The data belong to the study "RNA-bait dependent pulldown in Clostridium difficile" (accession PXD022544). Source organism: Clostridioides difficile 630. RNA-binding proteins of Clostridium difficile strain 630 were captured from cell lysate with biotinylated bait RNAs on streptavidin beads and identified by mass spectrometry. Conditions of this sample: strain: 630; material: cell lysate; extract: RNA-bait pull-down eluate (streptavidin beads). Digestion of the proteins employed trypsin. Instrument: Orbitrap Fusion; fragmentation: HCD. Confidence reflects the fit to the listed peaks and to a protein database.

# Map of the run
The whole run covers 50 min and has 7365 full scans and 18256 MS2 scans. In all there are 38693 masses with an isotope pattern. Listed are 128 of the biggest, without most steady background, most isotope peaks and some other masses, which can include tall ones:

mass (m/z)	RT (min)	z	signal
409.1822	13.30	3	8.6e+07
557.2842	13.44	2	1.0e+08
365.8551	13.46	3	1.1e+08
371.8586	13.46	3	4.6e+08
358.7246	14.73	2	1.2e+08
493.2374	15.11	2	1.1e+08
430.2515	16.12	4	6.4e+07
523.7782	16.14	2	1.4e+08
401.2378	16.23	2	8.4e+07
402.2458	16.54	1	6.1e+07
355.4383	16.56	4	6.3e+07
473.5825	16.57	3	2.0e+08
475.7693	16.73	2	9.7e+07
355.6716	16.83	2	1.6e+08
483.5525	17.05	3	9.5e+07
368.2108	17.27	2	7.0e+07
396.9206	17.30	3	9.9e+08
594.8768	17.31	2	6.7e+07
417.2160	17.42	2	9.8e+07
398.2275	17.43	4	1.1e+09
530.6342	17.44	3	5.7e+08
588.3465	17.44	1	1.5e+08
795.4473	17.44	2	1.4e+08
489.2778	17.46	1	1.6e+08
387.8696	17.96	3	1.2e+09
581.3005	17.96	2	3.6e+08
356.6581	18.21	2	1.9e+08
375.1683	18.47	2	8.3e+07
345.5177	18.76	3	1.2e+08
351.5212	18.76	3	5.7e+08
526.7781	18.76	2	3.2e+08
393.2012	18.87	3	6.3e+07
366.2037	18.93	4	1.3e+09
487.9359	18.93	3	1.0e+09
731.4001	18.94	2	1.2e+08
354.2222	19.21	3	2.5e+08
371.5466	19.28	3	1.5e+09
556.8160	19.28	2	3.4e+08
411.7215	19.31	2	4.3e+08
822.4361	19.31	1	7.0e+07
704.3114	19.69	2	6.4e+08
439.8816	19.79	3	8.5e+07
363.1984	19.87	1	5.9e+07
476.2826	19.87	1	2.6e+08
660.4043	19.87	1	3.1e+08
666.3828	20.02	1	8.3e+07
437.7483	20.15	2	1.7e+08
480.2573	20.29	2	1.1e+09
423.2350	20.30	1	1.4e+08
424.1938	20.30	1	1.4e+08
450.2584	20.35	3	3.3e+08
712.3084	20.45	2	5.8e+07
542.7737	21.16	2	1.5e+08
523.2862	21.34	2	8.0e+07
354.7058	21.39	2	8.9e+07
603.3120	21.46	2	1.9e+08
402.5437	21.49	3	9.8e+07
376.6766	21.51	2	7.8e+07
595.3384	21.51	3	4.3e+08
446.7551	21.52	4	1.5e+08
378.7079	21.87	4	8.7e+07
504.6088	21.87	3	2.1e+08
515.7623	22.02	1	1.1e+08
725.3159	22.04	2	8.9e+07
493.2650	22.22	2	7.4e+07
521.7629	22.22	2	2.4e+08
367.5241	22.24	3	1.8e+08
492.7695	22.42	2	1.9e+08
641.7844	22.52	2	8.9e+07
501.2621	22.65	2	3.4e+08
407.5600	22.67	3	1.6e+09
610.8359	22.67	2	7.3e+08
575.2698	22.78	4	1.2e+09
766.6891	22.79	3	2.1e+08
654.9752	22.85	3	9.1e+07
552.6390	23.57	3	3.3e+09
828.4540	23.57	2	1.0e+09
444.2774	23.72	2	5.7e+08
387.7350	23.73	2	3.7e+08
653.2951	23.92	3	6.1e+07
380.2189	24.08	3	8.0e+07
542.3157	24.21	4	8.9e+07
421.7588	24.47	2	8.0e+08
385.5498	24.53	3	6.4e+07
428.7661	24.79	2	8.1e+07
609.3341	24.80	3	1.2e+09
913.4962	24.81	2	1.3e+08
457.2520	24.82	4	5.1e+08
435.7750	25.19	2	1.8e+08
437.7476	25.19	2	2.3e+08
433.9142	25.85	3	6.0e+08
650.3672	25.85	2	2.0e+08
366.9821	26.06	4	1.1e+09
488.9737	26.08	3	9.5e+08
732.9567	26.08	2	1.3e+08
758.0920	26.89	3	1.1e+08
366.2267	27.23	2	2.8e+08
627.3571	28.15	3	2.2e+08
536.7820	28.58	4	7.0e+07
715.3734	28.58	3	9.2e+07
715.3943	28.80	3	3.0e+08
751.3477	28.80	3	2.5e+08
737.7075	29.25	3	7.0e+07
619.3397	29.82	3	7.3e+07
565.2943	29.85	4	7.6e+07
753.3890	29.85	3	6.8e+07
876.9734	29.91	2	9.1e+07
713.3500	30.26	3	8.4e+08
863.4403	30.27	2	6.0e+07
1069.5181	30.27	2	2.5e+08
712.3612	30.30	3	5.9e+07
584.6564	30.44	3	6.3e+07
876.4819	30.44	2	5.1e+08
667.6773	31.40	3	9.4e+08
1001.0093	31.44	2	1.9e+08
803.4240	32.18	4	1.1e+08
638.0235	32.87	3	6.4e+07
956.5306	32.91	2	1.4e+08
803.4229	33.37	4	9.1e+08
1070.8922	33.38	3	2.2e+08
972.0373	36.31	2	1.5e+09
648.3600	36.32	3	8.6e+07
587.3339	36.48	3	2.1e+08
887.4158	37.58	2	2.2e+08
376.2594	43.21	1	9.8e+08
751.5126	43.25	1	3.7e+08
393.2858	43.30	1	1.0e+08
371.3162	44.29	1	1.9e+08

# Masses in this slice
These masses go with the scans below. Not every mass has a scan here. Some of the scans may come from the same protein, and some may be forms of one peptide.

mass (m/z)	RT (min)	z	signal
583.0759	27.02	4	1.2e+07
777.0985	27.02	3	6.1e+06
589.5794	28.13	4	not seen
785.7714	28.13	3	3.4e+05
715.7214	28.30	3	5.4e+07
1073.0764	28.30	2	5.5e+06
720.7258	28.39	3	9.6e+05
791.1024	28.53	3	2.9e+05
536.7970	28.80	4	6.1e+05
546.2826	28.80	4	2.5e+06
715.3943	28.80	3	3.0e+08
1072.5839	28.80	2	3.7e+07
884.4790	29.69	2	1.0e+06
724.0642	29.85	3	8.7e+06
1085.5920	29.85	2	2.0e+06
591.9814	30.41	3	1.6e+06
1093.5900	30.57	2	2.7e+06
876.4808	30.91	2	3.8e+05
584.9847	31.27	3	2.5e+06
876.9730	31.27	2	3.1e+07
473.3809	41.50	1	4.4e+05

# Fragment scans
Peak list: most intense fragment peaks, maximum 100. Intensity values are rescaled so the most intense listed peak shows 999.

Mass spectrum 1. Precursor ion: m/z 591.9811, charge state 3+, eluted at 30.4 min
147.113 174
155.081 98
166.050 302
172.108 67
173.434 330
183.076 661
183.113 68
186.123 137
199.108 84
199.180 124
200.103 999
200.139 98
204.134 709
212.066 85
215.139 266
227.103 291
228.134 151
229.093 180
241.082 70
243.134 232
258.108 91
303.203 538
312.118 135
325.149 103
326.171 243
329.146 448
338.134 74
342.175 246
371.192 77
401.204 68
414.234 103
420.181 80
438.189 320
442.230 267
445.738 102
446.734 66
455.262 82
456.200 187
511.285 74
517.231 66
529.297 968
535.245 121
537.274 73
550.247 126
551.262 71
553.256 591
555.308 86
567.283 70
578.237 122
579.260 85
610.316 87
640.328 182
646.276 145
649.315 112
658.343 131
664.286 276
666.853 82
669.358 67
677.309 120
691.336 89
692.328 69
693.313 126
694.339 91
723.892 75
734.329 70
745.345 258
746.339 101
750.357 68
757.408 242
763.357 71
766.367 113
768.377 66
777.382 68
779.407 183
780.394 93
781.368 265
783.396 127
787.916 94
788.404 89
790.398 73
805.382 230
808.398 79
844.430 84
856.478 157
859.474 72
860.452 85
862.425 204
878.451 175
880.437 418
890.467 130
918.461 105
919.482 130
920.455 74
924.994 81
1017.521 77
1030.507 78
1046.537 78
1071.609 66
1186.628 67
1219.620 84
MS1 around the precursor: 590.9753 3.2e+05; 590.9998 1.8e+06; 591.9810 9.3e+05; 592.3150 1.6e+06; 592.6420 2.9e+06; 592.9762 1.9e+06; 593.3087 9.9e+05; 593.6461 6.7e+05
ID: unassigned

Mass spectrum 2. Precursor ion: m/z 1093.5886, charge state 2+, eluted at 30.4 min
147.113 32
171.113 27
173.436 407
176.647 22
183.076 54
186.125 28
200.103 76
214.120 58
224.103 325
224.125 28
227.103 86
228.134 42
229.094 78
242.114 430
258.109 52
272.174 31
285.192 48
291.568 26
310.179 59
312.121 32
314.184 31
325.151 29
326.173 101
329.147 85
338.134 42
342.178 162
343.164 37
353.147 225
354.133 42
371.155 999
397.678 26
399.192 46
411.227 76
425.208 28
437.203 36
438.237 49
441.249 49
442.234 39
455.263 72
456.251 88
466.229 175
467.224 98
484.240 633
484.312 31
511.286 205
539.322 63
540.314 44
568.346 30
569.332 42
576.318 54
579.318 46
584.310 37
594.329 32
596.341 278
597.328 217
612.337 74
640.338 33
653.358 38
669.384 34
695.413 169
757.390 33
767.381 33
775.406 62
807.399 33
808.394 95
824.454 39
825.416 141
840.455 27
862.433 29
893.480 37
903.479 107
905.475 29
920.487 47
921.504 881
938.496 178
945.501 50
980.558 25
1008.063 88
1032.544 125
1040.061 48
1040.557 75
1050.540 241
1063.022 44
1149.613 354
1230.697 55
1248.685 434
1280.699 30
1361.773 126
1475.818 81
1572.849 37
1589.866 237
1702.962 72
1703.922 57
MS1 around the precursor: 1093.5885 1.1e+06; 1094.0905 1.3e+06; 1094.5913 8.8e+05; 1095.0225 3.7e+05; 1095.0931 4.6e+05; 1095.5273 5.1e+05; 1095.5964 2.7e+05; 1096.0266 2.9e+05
ID: (ac)-AQELINNIVVEPEVGKTYK (80%)
Protein: Polyribonucleotide nucleotidyltransferase (pnp, Q18BI4), if the peptide is right
Peak identities: 147.11 (y1), 186.13 (GK internal), 214.12 (a2), 224.10 (b2-18), 227.10 (EP internal), 228.13 (IN internal), 229.09 (NN internal), 242.11 (b2), 258.11 (QE internal), 285.19 (VGK internal), 310.18 (y2), 326.17 (VEP internal), 342.18 (INN internal), 343.16 (a3), 353.15 (b3-18), 354.13 (b3-17), 371.16 (b3), 411.23 (y3), 441.25 (NNIV internal), 455.26 (LINN internal), 466.23 (b4-18), 484.24 (b4), 511.29 (PEVGK internal), 539.32 (y4), 569.33 (a5), 579.32 (b5-18), 596.34 (y5), 597.33 (b5), 612.34 (PEVGKT internal), 695.41 (y6), 807.40 (b7-18), 808.39 (b7-17), 824.45 (y7), 825.42 (b7), 903.48 (y8-18), 920.49 (b8-18), 921.50 (y8), 938.50 (b8), 1032.54 (y9-18), 1050.54 (y9), 1149.61 (y10), 1230.70 (y11-18), 1248.69 (y11), 1361.77 (y12), 1475.82 (y13), 1572.85 (b14-18), 1589.87 (y14), 1702.96 (y15)

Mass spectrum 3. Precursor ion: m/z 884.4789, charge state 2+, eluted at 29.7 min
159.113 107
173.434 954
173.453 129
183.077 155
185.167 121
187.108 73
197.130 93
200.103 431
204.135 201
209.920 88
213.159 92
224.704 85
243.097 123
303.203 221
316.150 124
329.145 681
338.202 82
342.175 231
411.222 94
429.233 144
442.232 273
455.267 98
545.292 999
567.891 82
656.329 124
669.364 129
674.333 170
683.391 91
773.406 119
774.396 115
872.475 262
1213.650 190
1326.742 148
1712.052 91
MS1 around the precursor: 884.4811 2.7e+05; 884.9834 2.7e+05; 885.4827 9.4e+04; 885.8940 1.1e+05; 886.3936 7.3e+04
ID: AQELINNIVVEP(ox)EVGK (75%)
Protein: Polyribonucleotide nucleotidyltransferase (pnp, Q18BI4), if the peptide is right
Peak identities: 183.08 (b2-17), 185.17 (IV-28 internal), 187.11 (y2-17), 200.10 (b2), 204.14 (y2), 213.16 (IV internal), 243.10 (EP(ox) internal), 303.20 (y3), 329.15 (b3), 342.18 (INN internal), 442.23 (b4), 545.29 (y5), 656.33 (y6-18), 669.36 (b6), 674.33 (y6), 773.41 (y7), 872.48 (y8), 1213.65 (y11), 1326.74 (y12)

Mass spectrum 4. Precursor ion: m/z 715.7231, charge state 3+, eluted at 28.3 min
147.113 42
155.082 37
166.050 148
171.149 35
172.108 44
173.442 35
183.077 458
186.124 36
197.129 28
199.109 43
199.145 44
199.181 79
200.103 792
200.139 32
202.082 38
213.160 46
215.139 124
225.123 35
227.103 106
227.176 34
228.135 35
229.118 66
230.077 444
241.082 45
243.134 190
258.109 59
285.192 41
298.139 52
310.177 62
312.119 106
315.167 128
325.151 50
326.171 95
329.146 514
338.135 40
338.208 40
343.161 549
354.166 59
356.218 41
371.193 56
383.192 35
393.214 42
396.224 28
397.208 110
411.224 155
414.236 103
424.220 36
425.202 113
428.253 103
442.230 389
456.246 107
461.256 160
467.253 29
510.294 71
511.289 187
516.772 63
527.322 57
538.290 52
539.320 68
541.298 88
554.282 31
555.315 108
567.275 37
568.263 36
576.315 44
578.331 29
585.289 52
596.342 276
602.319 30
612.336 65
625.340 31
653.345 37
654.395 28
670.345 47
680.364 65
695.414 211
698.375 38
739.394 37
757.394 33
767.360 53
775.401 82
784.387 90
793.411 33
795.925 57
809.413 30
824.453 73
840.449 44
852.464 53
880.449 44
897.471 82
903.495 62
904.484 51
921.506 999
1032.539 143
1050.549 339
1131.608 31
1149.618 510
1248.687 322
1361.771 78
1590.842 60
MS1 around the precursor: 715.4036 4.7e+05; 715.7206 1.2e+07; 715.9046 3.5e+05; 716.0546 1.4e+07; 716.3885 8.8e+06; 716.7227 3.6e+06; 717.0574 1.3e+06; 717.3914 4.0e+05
ID: AQELIN(deam)NIVVEPEVGKTYK (90%); else AQELINN(deam)IVVEPEVGKTYK (10%)
Protein: Polyribonucleotide nucleotidyltransferase (pnp, Q18BI4)
Peak identities, assuming the first: 147.11 (y1), 171.15 (VV-28 internal), 172.11 (a2), 183.08 (b2-17), 186.12 (GK internal), 199.11 (EP-28 internal), 199.15 (VV internal), 199.18 (LI-28 internal), 200.10 (b2), 200.14 (NI-28 internal), 202.08 (N(deam)N-28 internal), 213.16 (IV internal), 215.14 (EL-28 internal), 225.12 (EL-18 internal), 227.10 (EP internal), 227.18 (LI internal), 228.14 (NI internal), 229.12 (IN(deam) internal), 230.08 (N(deam)N internal), 243.13 (EL internal), 258.11 (QE internal), 285.19 (VGK internal), 310.18 (y2), 312.12 (b3-17), 326.17 (VEP internal), 329.15 (b3), 338.21 (ELI-18 internal), 343.16 (IN(deam)N internal), 356.22 (ELI internal), 371.19 (QEL internal), 383.19 (PEVG internal), 393.21 (y3-18), 411.22 (y3), 414.24 (a4), 424.22 (b4-18), 425.20 (b4-17), 442.23 (b4), 456.25 (LIN(deam)N internal), 461.26 (y8^2), 511.29 (PEVGK internal), 516.77 (y9-18^2), 527.32 (a5), 538.29 (b5-17), 539.32 (y4), 555.32 (b5), 578.33 (y5-18), 596.34 (y5), 612.34 (PEVGKT internal), 670.35 (b6), 695.41 (y6), 767.36 (b7-17), 784.39 (b7), 795.93 (y14^2), 824.45 (y7), 852.46 (y15^2), 880.45 (b8-17), 897.47 (b8), 903.50 (y8-18), 904.48 (y8-17), 921.51 (y8), 1032.54 (y9-18), 1050.55 (y9), 1131.61 (y10-18), 1149.62 (y10), 1248.69 (y11), 1361.77 (y12), 1590.84 (y14)

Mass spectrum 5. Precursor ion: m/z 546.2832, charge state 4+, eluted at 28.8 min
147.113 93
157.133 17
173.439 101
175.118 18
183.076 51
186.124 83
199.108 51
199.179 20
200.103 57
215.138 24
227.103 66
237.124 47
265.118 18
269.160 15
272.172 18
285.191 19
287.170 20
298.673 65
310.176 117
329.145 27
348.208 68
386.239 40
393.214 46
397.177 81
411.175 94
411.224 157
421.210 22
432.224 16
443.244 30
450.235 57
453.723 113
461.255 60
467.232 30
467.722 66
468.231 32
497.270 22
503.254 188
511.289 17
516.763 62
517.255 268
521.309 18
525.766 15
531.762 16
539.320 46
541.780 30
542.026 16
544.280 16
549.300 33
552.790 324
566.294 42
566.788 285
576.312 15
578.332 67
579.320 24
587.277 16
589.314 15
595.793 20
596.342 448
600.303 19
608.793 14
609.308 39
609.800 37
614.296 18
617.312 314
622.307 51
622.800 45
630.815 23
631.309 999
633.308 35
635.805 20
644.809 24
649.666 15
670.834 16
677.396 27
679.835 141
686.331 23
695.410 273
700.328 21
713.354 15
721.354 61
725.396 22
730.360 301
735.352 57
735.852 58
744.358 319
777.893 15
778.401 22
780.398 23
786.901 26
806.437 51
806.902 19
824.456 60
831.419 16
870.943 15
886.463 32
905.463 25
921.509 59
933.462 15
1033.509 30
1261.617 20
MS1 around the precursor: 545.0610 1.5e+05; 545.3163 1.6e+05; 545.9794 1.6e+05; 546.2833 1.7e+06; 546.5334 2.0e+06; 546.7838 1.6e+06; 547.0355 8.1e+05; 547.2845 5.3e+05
ID: unassigned

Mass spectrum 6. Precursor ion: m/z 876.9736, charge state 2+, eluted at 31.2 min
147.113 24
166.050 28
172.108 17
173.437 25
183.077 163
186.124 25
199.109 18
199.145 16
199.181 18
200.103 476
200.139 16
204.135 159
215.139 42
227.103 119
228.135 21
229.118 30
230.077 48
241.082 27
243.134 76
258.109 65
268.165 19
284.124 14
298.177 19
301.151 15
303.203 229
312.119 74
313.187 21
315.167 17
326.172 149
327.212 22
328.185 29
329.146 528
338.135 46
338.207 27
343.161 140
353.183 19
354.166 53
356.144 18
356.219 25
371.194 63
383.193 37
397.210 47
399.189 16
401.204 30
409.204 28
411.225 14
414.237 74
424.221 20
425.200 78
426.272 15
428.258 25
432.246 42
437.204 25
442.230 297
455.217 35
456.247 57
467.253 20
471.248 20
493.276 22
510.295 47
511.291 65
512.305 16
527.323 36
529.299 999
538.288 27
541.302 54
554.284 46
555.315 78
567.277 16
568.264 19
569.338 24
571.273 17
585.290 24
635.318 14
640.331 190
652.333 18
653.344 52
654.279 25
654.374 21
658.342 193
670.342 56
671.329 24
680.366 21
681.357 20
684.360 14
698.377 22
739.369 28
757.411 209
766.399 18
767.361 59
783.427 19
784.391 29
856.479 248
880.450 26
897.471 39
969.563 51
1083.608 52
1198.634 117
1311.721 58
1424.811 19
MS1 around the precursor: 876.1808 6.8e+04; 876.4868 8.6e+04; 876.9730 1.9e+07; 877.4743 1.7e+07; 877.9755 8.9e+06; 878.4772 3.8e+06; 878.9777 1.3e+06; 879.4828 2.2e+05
Relative to scan 4, this peptide measures about 392.21 Da lighter. Recurring here: scan 4's b2, b3, b4, b5, b6, b7, b8 and y1. Moved by the same mass: scan 4's y6 to 303.20 (y3 here), y7 to 432.25 (y4 here), y8 to 529.30 (y5 here), y9 to 658.34 (y6 here), y10 to 757.41 (y7 here).
ID: AQELIN(deam)NIVVEPEVGK (99%)
Protein: Polyribonucleotide nucleotidyltransferase (pnp, Q18BI4)
Peak identities: 147.11 (y1), 172.11 (a2), 183.08 (b2-17), 186.12 (y2-18), 199.11 (EP-28 internal), 199.15 (VV internal), 200.10 (b2), 200.14 (NI-28 internal), 204.14 (y2), 215.14 (EL-28 internal), 227.10 (EP internal), 228.14 (NI internal), 229.12 (IN(deam) internal), 230.08 (N(deam)N internal), 243.13 (EL internal), 258.11 (QE internal), 301.15 (a3), 303.20 (y3), 312.12 (b3-17), 326.17 (VEP internal), 328.19 (VVE internal), 329.15 (b3), 338.14 (EPE-18 internal), 338.21 (ELI-18 internal), 343.16 (IN(deam)N internal), 353.18 (QEL-18 internal), 356.14 (EPE internal), 356.22 (ELI internal), 371.19 (QEL internal), 383.19 (PEVG internal), 414.24 (y4-18), 424.22 (b4-18), 425.20 (b4-17), 426.27 (NIVV internal), 432.25 (y4), 442.23 (b4), 455.22 (VEPE internal), 456.25 (LIN(deam)N internal), 471.25 (ELIN(deam) internal), 511.29 (y5-18), 527.32 (a5), 529.30 (y5), 538.29 (b5-17), 555.32 (b5), 640.33 (y6-18), 652.33 (b6-18), 658.34 (y6), 670.34 (b6), 757.41 (y7), 767.36 (b7-17), 784.39 (b7), 856.48 (y8), 880.45 (b8-17), 897.47 (b8), 969.56 (y9), 1083.61 (y10), 1198.63 (y11), 1311.72 (y12), 1424.81 (y13)

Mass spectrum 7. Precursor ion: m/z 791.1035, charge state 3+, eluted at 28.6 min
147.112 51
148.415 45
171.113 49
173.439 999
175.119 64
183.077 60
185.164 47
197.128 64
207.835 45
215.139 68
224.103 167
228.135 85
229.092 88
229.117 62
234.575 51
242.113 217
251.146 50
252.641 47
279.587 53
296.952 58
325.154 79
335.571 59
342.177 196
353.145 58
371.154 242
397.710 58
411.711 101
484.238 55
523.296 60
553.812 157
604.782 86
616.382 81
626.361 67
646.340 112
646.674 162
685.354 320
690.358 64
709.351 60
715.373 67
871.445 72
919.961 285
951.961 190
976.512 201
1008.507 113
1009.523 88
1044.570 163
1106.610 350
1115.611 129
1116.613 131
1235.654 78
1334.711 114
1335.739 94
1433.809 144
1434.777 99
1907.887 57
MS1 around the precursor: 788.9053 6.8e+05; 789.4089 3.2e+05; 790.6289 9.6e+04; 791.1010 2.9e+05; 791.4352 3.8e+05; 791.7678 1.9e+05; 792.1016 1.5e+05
ID: (ac)-AQELINNIVVEPEVGKTYKGK (35%)
Protein: Polyribonucleotide nucleotidyltransferase (pnp, Q18BI4), if the peptide is right
Peak identities: 147.11 (y1), 224.10 (b2-18), 242.11 (b2), 342.18 (INN internal), 353.15 (b3-18), 371.15 (b3), 484.24 (b4), 553.81 (y10^2), 1106.61 (y10), 1235.65 (y11), 1334.71 (y12), 1433.81 (y13)

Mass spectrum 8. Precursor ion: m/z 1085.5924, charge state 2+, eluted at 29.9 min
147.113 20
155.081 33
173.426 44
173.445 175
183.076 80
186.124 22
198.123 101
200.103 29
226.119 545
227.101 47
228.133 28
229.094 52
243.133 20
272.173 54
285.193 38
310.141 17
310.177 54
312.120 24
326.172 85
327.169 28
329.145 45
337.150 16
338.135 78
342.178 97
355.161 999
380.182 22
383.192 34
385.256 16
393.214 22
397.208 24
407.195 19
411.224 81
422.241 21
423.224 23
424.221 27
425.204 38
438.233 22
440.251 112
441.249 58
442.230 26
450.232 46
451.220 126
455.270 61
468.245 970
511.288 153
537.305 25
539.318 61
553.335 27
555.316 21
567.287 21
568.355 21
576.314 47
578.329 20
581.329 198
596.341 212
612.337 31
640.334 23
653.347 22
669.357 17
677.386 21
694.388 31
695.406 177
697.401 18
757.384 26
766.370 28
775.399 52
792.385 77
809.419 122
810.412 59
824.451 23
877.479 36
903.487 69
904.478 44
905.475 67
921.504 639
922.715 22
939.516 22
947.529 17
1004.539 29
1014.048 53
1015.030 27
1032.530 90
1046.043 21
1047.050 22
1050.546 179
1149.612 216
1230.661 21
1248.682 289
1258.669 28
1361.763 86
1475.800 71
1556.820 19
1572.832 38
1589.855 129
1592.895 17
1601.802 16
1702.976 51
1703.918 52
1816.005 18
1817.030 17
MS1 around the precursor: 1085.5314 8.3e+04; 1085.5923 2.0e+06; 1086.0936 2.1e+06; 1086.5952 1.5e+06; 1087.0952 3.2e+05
Relative to scan 4, the neutral mass is about 25.02 Da heavier. Shared peaks include that scan's y5, y6, y7, y8, y9, y10, y11 and y12. Shifted by that mass: that scan's b7 to 809.42.
ID: (+26)-AQELINNIVVEPEVGKTYK (80%)
Protein: Polyribonucleotide nucleotidyltransferase (pnp, Q18BI4), if the peptide is right
Peak identities: 147.11 (y1), 186.12 (GK internal), 198.12 (a2), 226.12 (b2), 227.10 (EP internal), 228.13 (IN internal), 229.09 (NN internal), 243.13 (EL internal), 285.19 (VGK internal), 310.18 (y2), 326.17 (VEP internal), 327.17 (a3), 337.15 (b3-18), 338.14 (b3-17), 342.18 (INN internal), 355.16 (b3), 383.19 (PEVG internal), 393.21 (y3-18), 411.22 (y3), 440.25 (a4), 450.23 (b4-18), 451.22 (b4-17), 468.25 (b4), 511.29 (PEVGK internal), 539.32 (y4), 553.34 (a5), 578.33 (y5-18), 581.33 (b5), 596.34 (y5), 612.34 (PEVGKT internal), 695.41 (y6), 792.39 (b7-17), 809.42 (b7), 824.45 (y7), 903.49 (y8-18), 905.48 (b8-17), 921.50 (y8), 1004.54 (b9-17), 1032.53 (y9-18), 1050.55 (y9), 1149.61 (y10), 1230.66 (y11-18), 1248.68 (y11), 1361.76 (y12), 1556.82 (b14-18), 1572.83 (y14-17), 1589.86 (y14)

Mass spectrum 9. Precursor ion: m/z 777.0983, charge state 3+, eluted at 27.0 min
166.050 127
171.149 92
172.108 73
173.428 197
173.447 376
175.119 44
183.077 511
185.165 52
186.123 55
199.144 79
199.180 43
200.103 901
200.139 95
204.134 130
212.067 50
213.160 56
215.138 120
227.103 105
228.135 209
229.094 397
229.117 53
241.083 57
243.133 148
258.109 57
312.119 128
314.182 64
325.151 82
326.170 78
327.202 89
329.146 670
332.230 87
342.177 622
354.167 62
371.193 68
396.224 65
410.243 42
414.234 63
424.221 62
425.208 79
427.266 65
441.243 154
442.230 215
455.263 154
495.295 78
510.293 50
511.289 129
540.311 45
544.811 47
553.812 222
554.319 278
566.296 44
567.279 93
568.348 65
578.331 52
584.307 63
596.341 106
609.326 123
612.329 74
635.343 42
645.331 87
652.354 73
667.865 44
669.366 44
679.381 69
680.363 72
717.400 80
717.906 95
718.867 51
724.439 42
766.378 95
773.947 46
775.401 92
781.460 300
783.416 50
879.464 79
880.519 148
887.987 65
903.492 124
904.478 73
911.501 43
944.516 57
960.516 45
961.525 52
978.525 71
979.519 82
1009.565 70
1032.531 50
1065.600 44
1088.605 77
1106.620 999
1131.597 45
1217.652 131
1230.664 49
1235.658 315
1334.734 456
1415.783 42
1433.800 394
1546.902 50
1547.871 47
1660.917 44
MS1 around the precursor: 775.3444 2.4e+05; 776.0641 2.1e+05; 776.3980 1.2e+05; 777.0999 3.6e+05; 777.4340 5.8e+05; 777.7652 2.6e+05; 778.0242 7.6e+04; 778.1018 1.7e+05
Relative to scan 4, the neutral mass is about 184.13 Da heavier. The peaks in common include that scan's b2, b3 and b4. Moved by the same mass, divided by the ion's charge: scan 4's y14^2 to 887.99 (y16^2 here), y15^2 to 944.52 (y17^2 here).
ID: AQELINNIVVEPEVGKTYKGK (99%)
Protein: Polyribonucleotide nucleotidyltransferase (pnp, Q18BI4)
Peak identities: 171.15 (VV-28 internal), 172.11 (a2), 183.08 (b2-17), 185.17 (IV-28 internal), 186.12 (y2-18), 199.14 (VV internal), 200.10 (b2), 200.14 (IN-28 internal), 204.13 (y2), 213.16 (IV internal), 215.14 (EL-28 internal), 227.10 (EP internal), 228.14 (IN internal), 229.09 (NN internal), 229.12 (VE internal), 243.13 (EL internal), 258.11 (QE internal), 312.12 (b3-17), 326.17 (VEP internal), 327.20 (NIV internal), 329.15 (b3), 332.23 (y3), 342.18 (INN internal), 371.19 (QEL internal), 414.23 (a4), 424.22 (b4-18), 425.21 (b4-17), 441.24 (NNIV internal), 442.23 (b4), 455.26 (LINN internal), 495.30 (y4), 511.29 (PEVGK internal), 544.81 (y10-18^2), 553.81 (y10^2), 554.32 (y10^2+i), 578.33 (y5-18), 596.34 (y5), 609.33 (y11-18^2), 667.87 (y12^2), 669.37 (b6), 717.40 (y13^2), 717.91 (y13^2+i), 724.44 (y6), 766.38 (b7-17), 773.95 (y14^2), 781.46 (y7), 879.46 (b8-17), 880.52 (y8), 887.99 (y16^2), 944.52 (y17^2), 978.53 (b9-17), 1009.57 (y9), 1065.60 (y19^2), 1088.61 (y10-18), 1106.62 (y10), 1217.65 (y11-18), 1235.66 (y11), 1334.73 (y12), 1415.78 (y13-18), 1433.80 (y13), 1546.90 (y14), 1660.92 (y15)

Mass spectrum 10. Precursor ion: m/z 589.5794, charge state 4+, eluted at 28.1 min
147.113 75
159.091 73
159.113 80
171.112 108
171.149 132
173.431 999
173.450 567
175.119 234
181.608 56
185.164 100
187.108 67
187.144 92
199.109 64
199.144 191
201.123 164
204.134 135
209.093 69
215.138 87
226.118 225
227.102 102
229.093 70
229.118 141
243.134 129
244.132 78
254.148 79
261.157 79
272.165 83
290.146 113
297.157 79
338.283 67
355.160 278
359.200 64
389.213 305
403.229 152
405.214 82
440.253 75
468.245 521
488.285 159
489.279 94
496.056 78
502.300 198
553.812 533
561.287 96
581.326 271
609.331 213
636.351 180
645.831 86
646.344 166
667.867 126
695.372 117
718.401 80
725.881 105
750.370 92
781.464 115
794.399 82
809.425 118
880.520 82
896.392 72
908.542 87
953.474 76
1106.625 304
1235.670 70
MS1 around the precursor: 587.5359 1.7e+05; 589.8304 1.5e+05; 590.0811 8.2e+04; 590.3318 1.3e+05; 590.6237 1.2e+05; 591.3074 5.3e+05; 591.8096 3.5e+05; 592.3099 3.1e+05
Relative to scan 9, this peptide measures about 26.02 Da heavier. Recurring here: that scan's y2, y7, y8, y10, y10^2, y11 and y12^2. Shifted by that mass: scan 9's b2 to 226.12, b3 to 355.16, b4 to 468.25, b6 to 695.37.
ID: (+26)-AQELINNIVVEPEVGKTYKGK (90%)
Protein: Polyribonucleotide nucleotidyltransferase (pnp, Q18BI4)
Peak identities: 147.11 (y1), 187.11 (y2-17), 204.13 (y2), 209.09 (b2-17), 226.12 (b2), 261.16 (y7^3), 355.16 (b3), 440.25 (a4), 468.25 (b4), 553.81 (y10^2), 581.33 (b5), 609.33 (y11-18^2), 667.87 (y12^2), 695.37 (b6), 781.46 (y7), 809.43 (b7), 880.52 (y8), 1106.63 (y10), 1235.67 (y11)

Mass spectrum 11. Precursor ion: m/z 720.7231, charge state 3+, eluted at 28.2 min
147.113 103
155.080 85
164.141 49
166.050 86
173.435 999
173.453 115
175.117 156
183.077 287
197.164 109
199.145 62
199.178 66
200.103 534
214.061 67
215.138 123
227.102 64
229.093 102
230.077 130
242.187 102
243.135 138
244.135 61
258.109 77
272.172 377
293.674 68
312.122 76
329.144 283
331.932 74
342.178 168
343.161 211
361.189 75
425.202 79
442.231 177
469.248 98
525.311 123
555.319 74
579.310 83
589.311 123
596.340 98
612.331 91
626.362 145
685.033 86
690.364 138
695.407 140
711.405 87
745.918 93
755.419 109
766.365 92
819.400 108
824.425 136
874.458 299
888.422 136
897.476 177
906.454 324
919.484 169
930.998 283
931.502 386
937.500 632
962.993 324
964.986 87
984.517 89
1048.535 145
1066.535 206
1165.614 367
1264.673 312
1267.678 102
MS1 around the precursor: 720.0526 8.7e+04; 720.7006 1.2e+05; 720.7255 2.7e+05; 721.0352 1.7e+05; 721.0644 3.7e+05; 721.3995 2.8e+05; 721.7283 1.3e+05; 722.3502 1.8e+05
Relative to scan 4, this peptide measures about 15.00 Da heavier. The peaks in common include that scan's b2, b3, b4, b5, y1, y5 and y6.
ID: AQELINNIVVEP(ox)EVGKTYK (70%)
Protein: Polyribonucleotide nucleotidyltransferase (pnp, Q18BI4), if the peptide is right
Peak identities: 147.11 (y1), 183.08 (b2-17), 200.10 (b2), 312.12 (b3-17), 329.14 (b3), 342.18 (INN internal), 425.20 (b4-17), 442.23 (b4), 469.25 (y8^2), 555.32 (b5), 579.31 (y5-17), 596.34 (y5), 695.41 (y6), 766.37 (b7-17), 919.48 (y8-18), 937.50 (y8), 1048.54 (y9-18), 1066.54 (y9), 1165.61 (y10), 1264.67 (y11)

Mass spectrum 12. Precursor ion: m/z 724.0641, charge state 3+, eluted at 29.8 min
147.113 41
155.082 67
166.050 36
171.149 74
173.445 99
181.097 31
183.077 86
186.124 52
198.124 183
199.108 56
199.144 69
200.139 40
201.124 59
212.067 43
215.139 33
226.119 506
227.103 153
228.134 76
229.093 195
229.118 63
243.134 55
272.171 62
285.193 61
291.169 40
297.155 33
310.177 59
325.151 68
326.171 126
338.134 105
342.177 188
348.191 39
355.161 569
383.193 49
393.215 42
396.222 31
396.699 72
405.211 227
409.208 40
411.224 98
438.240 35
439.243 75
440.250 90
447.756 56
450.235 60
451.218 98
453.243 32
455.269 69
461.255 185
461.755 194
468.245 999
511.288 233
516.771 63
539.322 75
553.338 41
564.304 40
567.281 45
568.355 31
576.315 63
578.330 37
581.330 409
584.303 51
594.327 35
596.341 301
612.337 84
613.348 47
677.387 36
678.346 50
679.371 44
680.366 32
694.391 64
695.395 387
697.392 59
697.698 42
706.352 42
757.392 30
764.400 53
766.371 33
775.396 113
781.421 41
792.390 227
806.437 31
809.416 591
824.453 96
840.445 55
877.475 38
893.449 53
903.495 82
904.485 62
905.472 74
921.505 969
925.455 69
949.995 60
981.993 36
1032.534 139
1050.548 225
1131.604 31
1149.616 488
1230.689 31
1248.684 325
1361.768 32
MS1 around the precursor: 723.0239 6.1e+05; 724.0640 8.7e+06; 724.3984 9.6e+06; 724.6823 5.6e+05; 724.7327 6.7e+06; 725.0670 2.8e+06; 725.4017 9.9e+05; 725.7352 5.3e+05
Relative to scan 10, this peptide measures about 185.12 Da lighter. The peaks in common include scan 10's b2, b3, b4, b5, b7 and y1. Shifted by that mass, divided by the ion's charge: scan 10's y7 to 596.34 (y5 here), y10 to 921.51 (y8 here), y10^2 to 461.26 (y8^2 here), y11 to 1050.55 (y9 here).
ID: (+26)-AQELINNIVVEPEVGKTYK (85%)
Protein: Polyribonucleotide nucleotidyltransferase (pnp, Q18BI4)
Peak identities: 147.11 (y1), 171.15 (VV-28 internal), 186.12 (GK internal), 198.12 (a2), 199.11 (EP-28 internal), 199.14 (VV internal), 200.14 (IN-28 internal), 201.12 (VE-28 internal), 215.14 (EL-28 internal), 226.12 (b2), 227.10 (EP internal), 228.13 (IN internal), 229.09 (NN internal), 229.12 (VE internal), 243.13 (EL internal), 285.19 (VGK internal), 310.18 (y2), 326.17 (VEP internal), 338.13 (b3-17), 342.18 (INN internal), 355.16 (b3), 383.19 (PEVG internal), 393.22 (y3-18), 411.22 (y3), 440.25 (a4), 450.24 (b4-18), 451.22 (b4-17), 461.26 (y8^2), 461.76 (y8^2+i), 468.25 (b4), 511.29 (PEVGK internal), 516.77 (y9-18^2), 539.32 (y4), 553.34 (a5), 564.30 (b5-17), 578.33 (y5-18), 581.33 (b5), 596.34 (y5), 612.34 (PEVGKT internal), 678.35 (b6-17), 781.42 (a7), 792.39 (b7-17), 806.44 (y7-18), 809.42 (b7), 824.45 (y7), 903.50 (y8-18), 904.49 (b8-18), 905.47 (b8-17), 921.51 (y8), 1032.53 (y9-18), 1050.55 (y9), 1131.60 (y10-18), 1149.62 (y10), 1248.68 (y11), 1361.77 (y12)

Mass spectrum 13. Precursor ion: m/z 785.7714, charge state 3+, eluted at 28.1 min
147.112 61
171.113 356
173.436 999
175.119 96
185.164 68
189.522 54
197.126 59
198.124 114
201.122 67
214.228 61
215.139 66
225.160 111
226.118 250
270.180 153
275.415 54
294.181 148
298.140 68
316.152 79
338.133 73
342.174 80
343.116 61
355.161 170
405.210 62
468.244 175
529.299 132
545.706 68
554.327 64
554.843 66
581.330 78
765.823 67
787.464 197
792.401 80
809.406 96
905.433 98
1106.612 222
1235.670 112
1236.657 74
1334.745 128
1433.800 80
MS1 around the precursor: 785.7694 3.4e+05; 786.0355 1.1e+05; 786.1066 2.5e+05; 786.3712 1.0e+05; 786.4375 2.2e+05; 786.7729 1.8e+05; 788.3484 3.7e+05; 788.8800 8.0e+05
Same neutral mass as scan 10, in a different charge state and at about the same time. The peaks in common include scan 10's b2, b3, b4, b5, y1, y10 and y11.
ID: (+26)-AQELINNIVVEPEVGKTYKGK (85%)
Protein: Polyribonucleotide nucleotidyltransferase (pnp, Q18BI4)
Peak identities: 147.11 (y1), 198.12 (a2), 226.12 (b2), 338.13 (b3-17), 342.17 (INN internal), 355.16 (b3), 468.24 (b4), 581.33 (b5), 809.41 (b7), 1106.61 (y10), 1235.67 (y11), 1334.75 (y12), 1433.80 (y13)

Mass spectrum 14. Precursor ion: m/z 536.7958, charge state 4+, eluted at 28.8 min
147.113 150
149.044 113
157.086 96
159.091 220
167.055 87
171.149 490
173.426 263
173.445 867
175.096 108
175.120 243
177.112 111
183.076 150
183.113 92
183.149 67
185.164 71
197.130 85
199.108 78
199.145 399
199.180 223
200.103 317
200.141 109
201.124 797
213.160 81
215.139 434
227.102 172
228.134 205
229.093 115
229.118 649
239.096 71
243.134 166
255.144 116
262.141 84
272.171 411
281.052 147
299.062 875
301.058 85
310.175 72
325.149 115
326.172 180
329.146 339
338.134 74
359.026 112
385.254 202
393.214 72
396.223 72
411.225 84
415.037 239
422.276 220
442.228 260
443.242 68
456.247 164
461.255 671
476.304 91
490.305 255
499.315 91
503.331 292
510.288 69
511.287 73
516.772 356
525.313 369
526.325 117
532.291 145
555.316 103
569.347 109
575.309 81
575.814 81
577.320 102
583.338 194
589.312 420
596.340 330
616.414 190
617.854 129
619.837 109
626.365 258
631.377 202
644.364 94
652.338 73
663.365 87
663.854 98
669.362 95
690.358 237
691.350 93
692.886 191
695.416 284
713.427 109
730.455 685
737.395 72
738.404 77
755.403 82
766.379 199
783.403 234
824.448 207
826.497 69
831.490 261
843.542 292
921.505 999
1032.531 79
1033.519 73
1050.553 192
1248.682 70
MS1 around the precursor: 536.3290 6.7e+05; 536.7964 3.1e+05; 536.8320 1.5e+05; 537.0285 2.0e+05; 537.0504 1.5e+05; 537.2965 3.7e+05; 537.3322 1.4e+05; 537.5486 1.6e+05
Relative to scan 4, the neutral mass is about 0.99 Da lighter. Shared peaks include scan 4's y3, y5, y6, y7, y8, y8^2, y9 and y11. Shifted by that mass: that scan's b6 to 669.36, b7 to 783.40.
ID: AQELINNIVVEPEVGKTYK (99%)
Protein: Polyribonucleotide nucleotidyltransferase (pnp, Q18BI4)
Peak identities: 147.11 (y1), 183.08 (b2-17), 200.10 (b2), 310.18 (y2), 326.17 (VEP internal), 329.15 (b3), 393.21 (y3-18), 411.23 (y3), 442.23 (b4), 461.26 (y8^2), 511.29 (PEVGK internal), 516.77 (y9-18^2), 532.29 (parent-18^4), 555.32 (b5), 575.31 (y10^2), 575.81 (y10^2+i), 596.34 (y5), 652.34 (b6-17), 669.36 (b6), 695.42 (y6), 738.40 (y13^2), 755.40 (a7), 766.38 (b7-17), 783.40 (b7), 824.45 (y7), 921.51 (y8), 1032.53 (y9-18), 1033.52 (y9-17), 1050.55 (y9), 1248.68 (y11)

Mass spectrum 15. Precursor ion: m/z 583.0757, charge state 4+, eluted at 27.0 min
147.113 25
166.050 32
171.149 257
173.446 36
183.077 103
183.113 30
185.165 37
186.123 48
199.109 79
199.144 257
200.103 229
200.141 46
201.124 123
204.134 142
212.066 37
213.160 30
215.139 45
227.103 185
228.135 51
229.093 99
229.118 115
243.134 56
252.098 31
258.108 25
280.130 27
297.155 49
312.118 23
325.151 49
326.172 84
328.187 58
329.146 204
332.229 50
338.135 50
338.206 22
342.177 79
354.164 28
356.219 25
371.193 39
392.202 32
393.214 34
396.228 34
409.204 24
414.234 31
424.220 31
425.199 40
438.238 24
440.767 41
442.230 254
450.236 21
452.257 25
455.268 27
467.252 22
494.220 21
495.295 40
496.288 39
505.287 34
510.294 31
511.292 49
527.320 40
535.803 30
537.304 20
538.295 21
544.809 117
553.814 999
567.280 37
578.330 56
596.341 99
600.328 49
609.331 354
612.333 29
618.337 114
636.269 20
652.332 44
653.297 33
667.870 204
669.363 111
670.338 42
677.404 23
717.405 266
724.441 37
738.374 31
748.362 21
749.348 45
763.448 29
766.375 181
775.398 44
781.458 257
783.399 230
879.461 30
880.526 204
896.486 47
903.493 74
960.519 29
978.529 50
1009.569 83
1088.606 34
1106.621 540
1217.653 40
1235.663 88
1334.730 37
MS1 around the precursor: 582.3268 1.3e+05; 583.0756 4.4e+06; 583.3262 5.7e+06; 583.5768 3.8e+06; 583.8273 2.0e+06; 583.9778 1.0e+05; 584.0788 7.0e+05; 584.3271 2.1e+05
Same neutral mass as scan 9, in a different charge state and at about the same time. The peaks in common include that scan's y8, y9, y10, y10^2, y11, y12, y12^2 and y13^2.
ID: AQELINNIVVEPEVGKTYKGK (99%)
Protein: Polyribonucleotide nucleotidyltransferase (pnp, Q18BI4)
Peak identities: 147.11 (y1), 171.15 (VV-28 internal), 183.08 (b2-17), 185.17 (IV-28 internal), 186.12 (y2-18), 199.11 (EP-28 internal), 199.14 (VV internal), 200.10 (b2), 200.14 (IN-28 internal), 201.12 (VE-28 internal), 204.13 (y2), 213.16 (IV internal), 215.14 (EL-28 internal), 227.10 (EP internal), 228.14 (IN internal), 229.09 (NN internal), 229.12 (VE internal), 243.13 (EL internal), 258.11 (QE internal), 312.12 (b3-17), 326.17 (VEP internal), 328.19 (VVE internal), 329.15 (b3), 332.23 (y3), 338.21 (ELI-18 internal), 342.18 (INN internal), 356.22 (ELI internal), 371.19 (QEL internal), 393.21 (KTY internal), 414.23 (a4), 424.22 (b4-18), 425.20 (b4-17), 440.77 (y8^2), 442.23 (b4), 450.24 (GKTY internal), 495.30 (y4), 496.29 (y9-18^2), 505.29 (y9^2), 537.30 (b5-18), 544.81 (y10-18^2), 553.81 (y10^2), 578.33 (y5-18), 596.34 (y5), 609.33 (y11-18^2), 612.33 (PEVGKT internal), 618.34 (y11^2), 652.33 (b6-17), 667.87 (y12^2), 669.36 (b6), 717.41 (y13^2), 724.44 (y6), 763.45 (y7-18), 766.38 (b7-17), 781.46 (y7), 783.40 (b7), 879.46 (b8-17), 880.53 (y8), 896.49 (b8), 978.53 (b9-17), 1009.57 (y9), 1088.61 (y10-18), 1106.62 (y10), 1217.65 (y11-18), 1235.66 (y11), 1334.73 (y12)

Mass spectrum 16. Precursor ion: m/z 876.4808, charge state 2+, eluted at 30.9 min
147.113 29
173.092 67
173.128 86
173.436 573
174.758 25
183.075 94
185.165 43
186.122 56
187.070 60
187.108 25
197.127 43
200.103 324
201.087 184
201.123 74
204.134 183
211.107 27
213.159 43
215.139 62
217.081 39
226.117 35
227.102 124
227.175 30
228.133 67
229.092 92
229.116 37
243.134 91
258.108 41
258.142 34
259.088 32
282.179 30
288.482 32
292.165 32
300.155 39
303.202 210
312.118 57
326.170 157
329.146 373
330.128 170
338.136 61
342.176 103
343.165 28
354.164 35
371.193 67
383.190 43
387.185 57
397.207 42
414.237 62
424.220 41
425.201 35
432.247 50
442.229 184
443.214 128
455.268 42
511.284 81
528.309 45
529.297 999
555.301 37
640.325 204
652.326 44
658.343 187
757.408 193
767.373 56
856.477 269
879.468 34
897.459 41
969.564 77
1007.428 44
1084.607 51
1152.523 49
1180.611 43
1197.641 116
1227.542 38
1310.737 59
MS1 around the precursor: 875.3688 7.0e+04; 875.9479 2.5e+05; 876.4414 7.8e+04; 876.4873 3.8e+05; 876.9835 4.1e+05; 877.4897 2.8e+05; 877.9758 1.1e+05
Relative to scan 6, this peptide measures about 0.99 Da lighter. Shared peaks include that scan's y2, y3, y4, y5, y6, y7, y8 and y9. Moved by the same mass: scan 6's y11 to 1197.64, y12 to 1310.74.
ID: AQELINNIVVEPEVGK (99%)
Protein: Polyribonucleotide nucleotidyltransferase (pnp, Q18BI4)
Peak identities: 147.11 (y1), 183.08 (b2-17), 185.17 (IV-28 internal), 186.12 (y2-18), 187.11 (y2-17), 200.10 (b2), 201.12 (VE-28 internal), 204.13 (y2), 211.11 (VE-18 internal), 213.16 (IV internal), 215.14 (EL-28 internal), 227.10 (EP internal), 227.18 (LI internal), 228.13 (IN internal), 229.09 (NN internal), 229.12 (VE internal), 243.13 (EL internal), 258.11 (QE internal), 303.20 (y3), 312.12 (b3-17), 326.17 (VEP internal), 329.15 (b3), 342.18 (INN internal), 371.19 (QEL internal), 383.19 (PEVG internal), 414.24 (y4-18), 424.22 (b4-18), 425.20 (b4-17), 432.25 (y4), 442.23 (b4), 511.28 (y5-18), 529.30 (y5), 640.33 (y6-18), 652.33 (b6-17), 658.34 (y6), 757.41 (y7), 856.48 (y8), 969.56 (y9), 1180.61 (y11-17), 1197.64 (y11), 1310.74 (y12)

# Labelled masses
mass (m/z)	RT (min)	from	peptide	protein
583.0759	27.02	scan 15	AQELINNIVVEPEVGKTYKGK	pnp
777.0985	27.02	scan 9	AQELINNIVVEPEVGKTYKGK	pnp
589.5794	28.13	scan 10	(+26)-AQELINNIVVEPEVGKTYKGK	pnp
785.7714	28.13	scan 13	(+26)-AQELINNIVVEPEVGKTYKGK	pnp
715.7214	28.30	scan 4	AQELIN(deam)NIVVEPEVGKTYK (site uncertain)	pnp
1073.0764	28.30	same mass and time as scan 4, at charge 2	AQELIN(deam)NIVVEPEVGKTYK (site uncertain)	pnp
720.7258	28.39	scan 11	AQELINNIVVEP(ox)EVGKTYK (uncertain)	pnp, if the peptide is right
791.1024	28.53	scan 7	(ac)-AQELINNIVVEPEVGKTYKGK (only a guess)	pnp, if the peptide is right
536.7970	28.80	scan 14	AQELINNIVVEPEVGKTYK	pnp
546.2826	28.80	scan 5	no label	-
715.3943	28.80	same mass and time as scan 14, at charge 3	AQELINNIVVEPEVGKTYK	pnp
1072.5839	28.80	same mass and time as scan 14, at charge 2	AQELINNIVVEPEVGKTYK	pnp
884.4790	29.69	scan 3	AQELINNIVVEP(ox)EVGK (uncertain)	pnp, if the peptide is right
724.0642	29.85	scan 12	(+26)-AQELINNIVVEPEVGKTYK	pnp
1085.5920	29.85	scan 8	(+26)-AQELINNIVVEPEVGKTYK (uncertain)	pnp, if the peptide is right
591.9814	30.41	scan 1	no label	-
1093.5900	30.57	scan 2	(ac)-AQELINNIVVEPEVGKTYK (uncertain)	pnp, if the peptide is right
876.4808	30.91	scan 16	AQELINNIVVEPEVGK	pnp
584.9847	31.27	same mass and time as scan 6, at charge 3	AQELIN(deam)NIVVEPEVGK	pnp
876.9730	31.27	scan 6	AQELIN(deam)NIVVEPEVGK	pnp
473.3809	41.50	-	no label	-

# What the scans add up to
- Scans 4, 6, 9, 10, 12, 13, 14, 15 and 16: 3 peptides of Polyribonucleotide nucleotidyltransferase (pnp, Q18BI4). These scans cover residues 610-630 of its 703 residues. Scans 2, 3, 7, 8 and 11 may belong here too.